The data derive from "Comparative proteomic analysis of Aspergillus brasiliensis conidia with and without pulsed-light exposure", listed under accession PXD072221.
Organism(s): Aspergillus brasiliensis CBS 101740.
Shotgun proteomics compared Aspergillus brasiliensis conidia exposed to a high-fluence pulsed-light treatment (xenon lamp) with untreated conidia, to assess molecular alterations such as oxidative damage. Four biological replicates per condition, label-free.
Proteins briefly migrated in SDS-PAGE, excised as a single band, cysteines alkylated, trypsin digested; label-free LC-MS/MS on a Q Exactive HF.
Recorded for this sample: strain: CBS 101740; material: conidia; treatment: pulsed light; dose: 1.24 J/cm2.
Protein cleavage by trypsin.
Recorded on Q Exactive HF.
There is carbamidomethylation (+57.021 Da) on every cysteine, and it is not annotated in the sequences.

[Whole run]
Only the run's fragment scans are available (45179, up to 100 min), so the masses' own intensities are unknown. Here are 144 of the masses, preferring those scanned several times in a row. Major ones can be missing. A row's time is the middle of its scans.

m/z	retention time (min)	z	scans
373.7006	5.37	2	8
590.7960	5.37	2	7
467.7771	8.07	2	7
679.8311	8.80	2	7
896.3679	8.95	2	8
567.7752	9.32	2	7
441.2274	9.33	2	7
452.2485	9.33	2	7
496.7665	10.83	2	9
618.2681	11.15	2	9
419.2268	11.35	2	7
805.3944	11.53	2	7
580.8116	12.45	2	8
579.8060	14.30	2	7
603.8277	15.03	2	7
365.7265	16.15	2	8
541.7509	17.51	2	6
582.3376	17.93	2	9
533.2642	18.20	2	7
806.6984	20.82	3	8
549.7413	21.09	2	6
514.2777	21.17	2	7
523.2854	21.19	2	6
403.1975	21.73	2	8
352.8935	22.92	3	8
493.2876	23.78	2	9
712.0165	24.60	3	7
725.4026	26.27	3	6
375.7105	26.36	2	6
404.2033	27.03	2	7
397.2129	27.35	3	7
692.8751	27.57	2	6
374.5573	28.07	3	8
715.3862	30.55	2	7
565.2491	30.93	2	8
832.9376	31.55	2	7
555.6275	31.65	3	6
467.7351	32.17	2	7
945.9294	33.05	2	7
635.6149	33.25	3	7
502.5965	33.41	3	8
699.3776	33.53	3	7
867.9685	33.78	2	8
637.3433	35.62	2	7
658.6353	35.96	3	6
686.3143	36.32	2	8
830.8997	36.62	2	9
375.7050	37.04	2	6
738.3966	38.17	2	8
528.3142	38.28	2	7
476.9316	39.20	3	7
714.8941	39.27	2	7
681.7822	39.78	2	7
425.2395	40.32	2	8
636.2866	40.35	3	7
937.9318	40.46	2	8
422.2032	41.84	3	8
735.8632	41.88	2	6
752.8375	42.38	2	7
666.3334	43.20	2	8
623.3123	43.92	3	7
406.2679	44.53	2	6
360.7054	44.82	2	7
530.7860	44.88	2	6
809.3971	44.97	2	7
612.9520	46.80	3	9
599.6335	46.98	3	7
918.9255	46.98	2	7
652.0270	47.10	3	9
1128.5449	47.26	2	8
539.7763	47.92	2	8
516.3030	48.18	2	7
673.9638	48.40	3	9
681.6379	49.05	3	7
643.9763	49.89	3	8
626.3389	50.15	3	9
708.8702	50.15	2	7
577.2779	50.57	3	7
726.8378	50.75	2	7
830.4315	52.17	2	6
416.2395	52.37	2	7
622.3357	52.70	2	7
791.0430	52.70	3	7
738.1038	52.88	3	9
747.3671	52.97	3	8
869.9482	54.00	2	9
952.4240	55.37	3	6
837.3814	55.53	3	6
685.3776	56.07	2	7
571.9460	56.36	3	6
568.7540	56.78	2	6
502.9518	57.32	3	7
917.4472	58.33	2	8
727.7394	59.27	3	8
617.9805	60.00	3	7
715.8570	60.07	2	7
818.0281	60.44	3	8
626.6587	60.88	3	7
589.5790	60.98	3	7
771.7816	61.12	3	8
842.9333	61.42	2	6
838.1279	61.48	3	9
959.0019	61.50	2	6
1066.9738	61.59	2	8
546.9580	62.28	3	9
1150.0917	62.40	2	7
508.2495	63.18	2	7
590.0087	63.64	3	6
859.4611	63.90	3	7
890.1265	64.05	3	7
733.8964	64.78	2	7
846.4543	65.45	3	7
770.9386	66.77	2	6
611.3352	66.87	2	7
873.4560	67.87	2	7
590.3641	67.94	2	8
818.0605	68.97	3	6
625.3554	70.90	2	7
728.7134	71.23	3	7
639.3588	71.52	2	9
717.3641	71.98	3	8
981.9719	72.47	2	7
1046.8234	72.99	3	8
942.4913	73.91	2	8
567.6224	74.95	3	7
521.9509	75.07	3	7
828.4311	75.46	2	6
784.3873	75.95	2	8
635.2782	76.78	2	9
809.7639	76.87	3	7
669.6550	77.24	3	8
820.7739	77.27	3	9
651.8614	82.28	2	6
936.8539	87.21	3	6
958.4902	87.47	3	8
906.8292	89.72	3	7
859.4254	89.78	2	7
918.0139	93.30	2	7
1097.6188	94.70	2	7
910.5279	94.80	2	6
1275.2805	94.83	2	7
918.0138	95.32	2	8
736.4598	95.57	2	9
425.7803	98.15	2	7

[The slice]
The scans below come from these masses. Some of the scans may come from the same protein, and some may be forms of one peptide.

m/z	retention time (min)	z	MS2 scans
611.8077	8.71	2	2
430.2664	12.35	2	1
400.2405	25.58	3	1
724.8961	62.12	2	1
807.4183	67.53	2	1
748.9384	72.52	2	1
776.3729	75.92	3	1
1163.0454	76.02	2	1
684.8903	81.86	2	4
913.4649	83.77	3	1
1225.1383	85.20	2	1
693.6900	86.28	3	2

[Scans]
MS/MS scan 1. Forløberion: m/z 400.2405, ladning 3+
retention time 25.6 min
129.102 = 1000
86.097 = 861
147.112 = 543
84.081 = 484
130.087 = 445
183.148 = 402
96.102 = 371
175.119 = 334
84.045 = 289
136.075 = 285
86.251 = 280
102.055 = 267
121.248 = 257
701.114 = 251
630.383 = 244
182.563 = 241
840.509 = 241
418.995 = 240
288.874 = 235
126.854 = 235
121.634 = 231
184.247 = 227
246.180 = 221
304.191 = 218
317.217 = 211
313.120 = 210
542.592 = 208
Ranking: {"TEKPIAELAVK": "99%"}
Assigned peaks:
129.102 = 1000 (y1-H2O)
86.097 = 861 (immonium L/I)
147.112 = 543 (y1)
84.081 = 484 (immonium K-NH3)
130.087 = 445 (y1-NH3)
183.148 = 402 (none)
96.102 = 371 (none)
175.119 = 334 (none)
84.045 = 289 (immonium E-H2O)
136.075 = 285 (none)
86.251 = 280 (none)
102.055 = 267 (immonium E)
121.248 = 257 (none)
701.114 = 251 (none)
630.383 = 244 (y6)
182.563 = 241 (none)
840.509 = 241 (y8)
418.995 = 240 (none)
288.874 = 235 (none)
126.854 = 235 (none)
121.634 = 231 (none)
184.247 = 227 (none)
246.180 = 221 (y2)
304.191 = 218 (none)
317.217 = 211 (y3)
313.120 = 210 (none)
542.592 = 208 (none)

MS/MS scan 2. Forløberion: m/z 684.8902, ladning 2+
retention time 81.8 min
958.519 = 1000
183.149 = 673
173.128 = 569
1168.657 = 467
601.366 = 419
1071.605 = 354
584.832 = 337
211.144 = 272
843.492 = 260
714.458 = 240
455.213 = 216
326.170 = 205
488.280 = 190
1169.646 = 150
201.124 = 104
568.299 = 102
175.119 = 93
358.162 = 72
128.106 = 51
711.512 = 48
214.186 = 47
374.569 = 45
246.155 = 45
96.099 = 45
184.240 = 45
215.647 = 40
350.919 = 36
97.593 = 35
Ranking: {"SIPLDEIIEIAR": "99%"}
Assigned peaks:
958.519 = 1000 (y8)
183.149 = 673 (internal-IP-CO)
173.128 = 569 (a2)
1168.657 = 467 (y10)
601.366 = 419 (y5)
1071.605 = 354 (y9)
584.832 = 337 (y10^2)
211.144 = 272 (internal-IP)
843.492 = 260 (y7)
714.458 = 240 (none)
455.213 = 216 (internal-PLDE)
326.170 = 205 (internal-PLD)
488.280 = 190 (y4)
1169.646 = 150 (none)
201.124 = 104 (b2)
568.299 = 102 (internal-PLDEI)
175.119 = 93 (y1)
358.162 = 72 (internal-LDE)
128.106 = 51 (none)
711.512 = 48 (none)
214.186 = 47 (none)
374.569 = 45 (none)
246.155 = 45 (y2)
96.099 = 45 (none)
184.240 = 45 (none)
215.647 = 40 (none)
350.919 = 36 (none)
97.593 = 35 (none)

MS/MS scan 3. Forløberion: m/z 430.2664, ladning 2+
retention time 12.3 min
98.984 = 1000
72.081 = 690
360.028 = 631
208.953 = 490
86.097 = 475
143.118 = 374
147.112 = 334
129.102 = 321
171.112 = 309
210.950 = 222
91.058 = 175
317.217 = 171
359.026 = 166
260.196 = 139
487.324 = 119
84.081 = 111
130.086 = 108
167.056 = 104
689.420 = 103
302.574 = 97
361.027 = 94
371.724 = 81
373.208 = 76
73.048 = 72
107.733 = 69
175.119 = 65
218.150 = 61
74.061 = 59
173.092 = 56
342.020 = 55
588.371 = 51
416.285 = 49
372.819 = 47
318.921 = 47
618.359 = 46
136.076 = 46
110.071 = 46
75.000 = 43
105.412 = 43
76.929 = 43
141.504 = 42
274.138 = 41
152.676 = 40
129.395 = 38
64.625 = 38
Ranking: {"VATTAVVAK": "99%"}
Assigned peaks:
98.984 = 1000 (none)
72.081 = 690 (immonium V)
360.028 = 631 (none)
208.953 = 490 (none)
86.097 = 475 (none)
143.118 = 374 (a2)
147.112 = 334 (y1)
129.102 = 321 (y1-H2O)
171.112 = 309 (b2)
210.950 = 222 (none)
91.058 = 175 (none)
317.217 = 171 (y3)
359.026 = 166 (none)
260.196 = 139 (none)
487.324 = 119 (y5)
84.081 = 111 (immonium K-NH3)
130.086 = 108 (y1-NH3)
167.056 = 104 (none)
689.420 = 103 (y7)
302.574 = 97 (none)
361.027 = 94 (none)
371.724 = 81 (y8-H2O^2)
373.208 = 76 (b4)
73.048 = 72 (none)
107.733 = 69 (none)
175.119 = 65 (none)
218.150 = 61 (y2)
74.061 = 59 (immonium T)
173.092 = 56 (none)
342.020 = 55 (none)
588.371 = 51 (y6)
416.285 = 49 (y4)
372.819 = 47 (none)
318.921 = 47 (none)
618.359 = 46 (none)
136.076 = 46 (none)
110.071 = 46 (none)
75.000 = 43 (none)
105.412 = 43 (none)
76.929 = 43 (none)
141.504 = 42 (none)
274.138 = 41 (internal-ATT)
152.676 = 40 (none)
129.395 = 38 (none)
64.625 = 38 (none)

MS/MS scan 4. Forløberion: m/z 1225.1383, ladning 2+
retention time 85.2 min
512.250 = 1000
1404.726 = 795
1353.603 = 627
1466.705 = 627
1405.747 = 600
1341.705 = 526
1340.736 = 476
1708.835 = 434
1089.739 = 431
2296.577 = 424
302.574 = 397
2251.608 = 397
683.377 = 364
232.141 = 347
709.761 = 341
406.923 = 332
Ranking: {"ELKGTVLEILGTAFSVGCQVDGR": "60%"}
Assigned peaks:
512.250 = 1000 (none)
1404.726 = 795 (none)
1353.603 = 627 (y13)
1466.705 = 627 (y14)
1405.747 = 600 (none)
1341.705 = 526 (none)
1340.736 = 476 (none)
1708.835 = 434 (y16)
1089.739 = 431 (none)
2296.577 = 424 (none)
302.574 = 397 (none)
2251.608 = 397 (none)
683.377 = 364 (none)
232.141 = 347 (y2)
709.761 = 341 (none)
406.923 = 332 (none)

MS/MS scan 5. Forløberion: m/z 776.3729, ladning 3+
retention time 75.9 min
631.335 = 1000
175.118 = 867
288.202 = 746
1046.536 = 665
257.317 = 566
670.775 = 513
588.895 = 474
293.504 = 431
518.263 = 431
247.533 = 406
Ranking: {"LTANDYADGSEAASSQLLDDLR at M+2": "60%"}
Assigned peaks:
631.335 = 1000 (y5)
175.118 = 867 (y1)
288.202 = 746 (y2)
1046.536 = 665 (y9)
257.317 = 566 (none)
670.775 = 513 (none)
588.895 = 474 (none)
293.504 = 431 (none)
518.263 = 431 (y4)
247.533 = 406 (none)

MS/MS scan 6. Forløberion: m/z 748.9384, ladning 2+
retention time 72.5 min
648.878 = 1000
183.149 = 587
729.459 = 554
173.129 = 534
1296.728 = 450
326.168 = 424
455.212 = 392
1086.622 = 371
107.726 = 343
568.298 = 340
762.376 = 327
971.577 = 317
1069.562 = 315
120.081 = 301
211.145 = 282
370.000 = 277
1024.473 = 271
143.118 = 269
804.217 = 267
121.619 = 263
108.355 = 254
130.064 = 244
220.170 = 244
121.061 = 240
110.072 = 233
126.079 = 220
Relative to scan 2, the neutral mass is about 128.10 Da heavier. Shifted by that mass, divided by the ion's charge: that scan's y5 to 729.459 (y6 here), y7 to 971.577 (y8 here), y8 to 1086.622 (y9 here), y10 to 1296.728 (y11 here), y10^2 to 648.878 (y11^2 here).
Ranking: {"SIPLDEIIEIARK": "90%"}
Assigned peaks:
648.878 = 1000 (y11^2)
183.149 = 587 (none)
729.459 = 554 (y6)
173.129 = 534 (a2)
1296.728 = 450 (y11)
326.168 = 424 (internal-PLD)
455.212 = 392 (internal-PLDE)
1086.622 = 371 (y9)
107.726 = 343 (none)
568.298 = 340 (internal-PLDEI)
762.376 = 327 (none)
971.577 = 317 (y8)
1069.562 = 315 (none)
120.081 = 301 (none)
211.145 = 282 (none)
370.000 = 277 (none)
1024.473 = 271 (none)
143.118 = 269 (none)
804.217 = 267 (none)
121.619 = 263 (none)
108.355 = 254 (none)
130.064 = 244 (none)
220.170 = 244 (none)
121.061 = 240 (none)
110.072 = 233 (none)
126.079 = 220 (none)

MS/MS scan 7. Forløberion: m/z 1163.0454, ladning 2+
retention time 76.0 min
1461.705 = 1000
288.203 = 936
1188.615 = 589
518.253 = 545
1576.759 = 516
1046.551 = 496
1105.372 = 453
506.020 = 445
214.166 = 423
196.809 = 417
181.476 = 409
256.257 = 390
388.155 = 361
Ranking: {"LTANDYADGSEAASSQLLDDLR": "90%"}
Assigned peaks:
1461.705 = 1000 (y14)
288.203 = 936 (y2)
1188.615 = 589 (y11)
518.253 = 545 (y4)
1576.759 = 516 (y15)
1046.551 = 496 (y9)
1105.372 = 453 (none)
506.020 = 445 (none)
214.166 = 423 (none)
196.809 = 417 (none)
181.476 = 409 (none)
256.257 = 390 (none)
388.155 = 361 (none)

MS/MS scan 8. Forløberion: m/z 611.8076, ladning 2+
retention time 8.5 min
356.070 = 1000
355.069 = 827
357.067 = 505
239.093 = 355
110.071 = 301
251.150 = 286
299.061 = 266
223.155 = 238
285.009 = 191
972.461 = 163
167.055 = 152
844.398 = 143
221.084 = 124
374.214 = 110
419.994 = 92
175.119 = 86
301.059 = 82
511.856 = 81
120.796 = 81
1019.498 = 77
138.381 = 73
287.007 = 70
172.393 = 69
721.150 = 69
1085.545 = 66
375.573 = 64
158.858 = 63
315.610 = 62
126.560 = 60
Ranking: {"HLQAHFDQAR": "99%"}
Assigned peaks:
356.070 = 1000 (none)
355.069 = 827 (none)
357.067 = 505 (none)
239.093 = 355 (none)
110.071 = 301 (immonium H)
251.150 = 286 (b2)
299.061 = 266 (none)
223.155 = 238 (a2)
285.009 = 191 (none)
972.461 = 163 (y8)
167.055 = 152 (none)
844.398 = 143 (y7)
221.084 = 124 (none)
374.214 = 110 (y3)
419.994 = 92 (none)
175.119 = 86 (y1)
301.059 = 82 (none)
511.856 = 81 (none)
120.796 = 81 (none)
1019.498 = 77 (none)
138.381 = 73 (none)
287.007 = 70 (none)
172.393 = 69 (none)
721.150 = 69 (none)
1085.545 = 66 (y9)
375.573 = 64 (none)
158.858 = 63 (none)
315.610 = 62 (none)
126.560 = 60 (none)

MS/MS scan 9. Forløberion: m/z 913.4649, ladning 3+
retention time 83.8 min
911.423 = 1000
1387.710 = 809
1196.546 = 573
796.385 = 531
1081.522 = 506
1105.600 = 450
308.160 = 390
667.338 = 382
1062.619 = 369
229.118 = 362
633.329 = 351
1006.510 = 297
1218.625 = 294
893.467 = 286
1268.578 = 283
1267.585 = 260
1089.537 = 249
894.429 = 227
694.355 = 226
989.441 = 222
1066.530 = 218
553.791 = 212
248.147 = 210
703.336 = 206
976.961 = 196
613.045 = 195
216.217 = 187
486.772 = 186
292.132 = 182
Ranking: {"ALSLGTNATLSIESLADGIDYGSTVNR": "60%"}
Assigned peaks:
911.423 = 1000 (y8)
1387.710 = 809 (none)
1196.546 = 573 (y11)
796.385 = 531 (y7)
1081.522 = 506 (y10)
1105.600 = 450 (none)
308.160 = 390 (y6-H2O^2)
667.338 = 382 (none)
1062.619 = 369 (none)
229.118 = 362 (internal-ID)
633.329 = 351 (y6)
1006.510 = 297 (none)
1218.625 = 294 (none)
893.467 = 286 (none)
1268.578 = 283 (y12 13C)
1267.585 = 260 (y12)
1089.537 = 249 (y21-H2O^2)
894.429 = 227 (none)
694.355 = 226 (none)
989.441 = 222 (none)
1066.530 = 218 (none)
553.791 = 212 (none)
248.147 = 210 (none)
703.336 = 206 (none)
976.961 = 196 (none)
613.045 = 195 (none)
216.217 = 187 (none)
486.772 = 186 (none)
292.132 = 182 (none)

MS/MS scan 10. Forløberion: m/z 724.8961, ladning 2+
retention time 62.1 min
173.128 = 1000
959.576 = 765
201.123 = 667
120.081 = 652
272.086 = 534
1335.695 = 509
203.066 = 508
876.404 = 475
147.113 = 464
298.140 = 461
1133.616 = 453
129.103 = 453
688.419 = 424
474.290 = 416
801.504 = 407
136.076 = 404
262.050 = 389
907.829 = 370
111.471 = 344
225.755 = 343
Ranking: {"LSDSSGTLTLDLVK": "99%"}
Assigned peaks:
173.128 = 1000 (a2)
959.576 = 765 (y9)
201.123 = 667 (b2)
120.081 = 652 (none)
272.086 = 534 (none)
1335.695 = 509 (y13)
203.066 = 508 (internal-SD)
876.404 = 475 (none)
147.113 = 464 (y1)
298.140 = 461 (b3-H2O)
1133.616 = 453 (none)
129.103 = 453 (y1-H2O)
688.419 = 424 (y6)
474.290 = 416 (y4)
801.504 = 407 (y7)
136.076 = 404 (none)
262.050 = 389 (none)
907.829 = 370 (none)
111.471 = 344 (none)
225.755 = 343 (none)

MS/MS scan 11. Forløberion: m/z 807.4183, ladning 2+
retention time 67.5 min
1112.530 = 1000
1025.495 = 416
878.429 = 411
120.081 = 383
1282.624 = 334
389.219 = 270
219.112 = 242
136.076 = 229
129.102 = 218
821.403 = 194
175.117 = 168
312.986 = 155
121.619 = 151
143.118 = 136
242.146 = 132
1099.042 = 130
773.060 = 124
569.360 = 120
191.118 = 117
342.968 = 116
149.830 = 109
Ranking: {"FAIGISFGNSSSSIAR": "99%"}
Assigned peaks:
1112.530 = 1000 (y11)
1025.495 = 416 (y10)
878.429 = 411 (y9)
120.081 = 383 (immonium F)
1282.624 = 334 (y13)
389.219 = 270 (b4)
219.112 = 242 (b2)
136.076 = 229 (none)
129.102 = 218 (none)
821.403 = 194 (y8)
175.117 = 168 (y1)
312.986 = 155 (none)
121.619 = 151 (none)
143.118 = 136 (none)
242.146 = 132 (internal-AIG)
1099.042 = 130 (none)
773.060 = 124 (none)
569.360 = 120 (none)
191.118 = 117 (a2)
342.968 = 116 (none)
149.830 = 109 (none)

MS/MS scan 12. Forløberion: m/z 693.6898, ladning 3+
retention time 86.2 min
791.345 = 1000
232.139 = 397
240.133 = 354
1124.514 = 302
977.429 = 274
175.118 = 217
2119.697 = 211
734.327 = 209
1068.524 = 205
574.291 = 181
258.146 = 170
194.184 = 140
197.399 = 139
Ranking: {"GTVLEILGTAFSVGCQVDGR": "90%"}
Assigned peaks:
791.345 = 1000 (y7)
232.139 = 397 (y2)
240.133 = 354 (b3-H2O)
1124.514 = 302 (y10)
977.429 = 274 (y9)
175.118 = 217 (y1)
2119.697 = 211 (none)
734.327 = 209 (y6)
1068.524 = 205 (none)
574.291 = 181 (y5)
258.146 = 170 (b3)
194.184 = 140 (none)
197.399 = 139 (none)

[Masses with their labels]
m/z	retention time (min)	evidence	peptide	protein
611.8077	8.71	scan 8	HLQAHFDQAR	2-methylcitrate dehydratase (A0A1L9UBK0)
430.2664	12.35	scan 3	VATTAVVAK	2-methylcitrate dehydratase (A0A1L9UBK0)
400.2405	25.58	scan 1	TEKPIAELAVK	Uncharacterized protein (A0A1L9ULY6)
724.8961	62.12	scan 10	LSDSSGTLTLDLVK	Gelsolin-like domain-containing protein (A0A1L9UKH8)
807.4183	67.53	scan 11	FAIGISFGNSSSSIAR	Uncharacterized protein (A0A1L9ULY6)
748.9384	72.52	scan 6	SIPLDEIIEIARK	60S ribosomal protein L12 (A0A1L9UTF8)
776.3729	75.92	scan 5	LTANDYADGSEAASSQLLDDLR at M+2 (uncertain)	2-methylcitrate dehydratase (A0A1L9UBK0), if the peptide is right
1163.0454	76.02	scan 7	LTANDYADGSEAASSQLLDDLR	2-methylcitrate dehydratase (A0A1L9UBK0)
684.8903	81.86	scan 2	SIPLDEIIEIAR	60S ribosomal protein L12 (A0A1L9UTF8)
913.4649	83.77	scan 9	ALSLGTNATLSIESLADGIDYGSTVNR (uncertain)	Uncharacterized protein (A0A1L9ULY6), if the peptide is right
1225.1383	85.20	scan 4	ELKGTVLEILGTAFSVGCQVDGR (uncertain)	60S ribosomal protein L12 (A0A1L9UTF8), if the peptide is right
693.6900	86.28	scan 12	GTVLEILGTAFSVGCQVDGR	60S ribosomal protein L12 (A0A1L9UTF8)

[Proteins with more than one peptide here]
- Scans 1 and 11: 2 peptides of Uncharacterized protein (ASPBRDRAFT_123590, A0A1L9ULY6). These scans cover residues 12-27 and 514-524 of its 566 residues. Scan 9 may belong here too.
- Scans 2, 6 and 12: 3 peptides of 60S ribosomal protein L12 (ASPBRDRAFT_27974, A0A1L9UTF8). These scans cover residues 103-115 and 127-146 of its 184 residues. Scan 4 may belong here too.
- Scans 3, 7 and 8: 3 peptides of 2-methylcitrate dehydratase (ASPBRDRAFT_46365, A0A1L9UBK0). These scans cover residues 242-250, 427-448 and 514-523 of its 558 residues. Scan 5 may belong here too.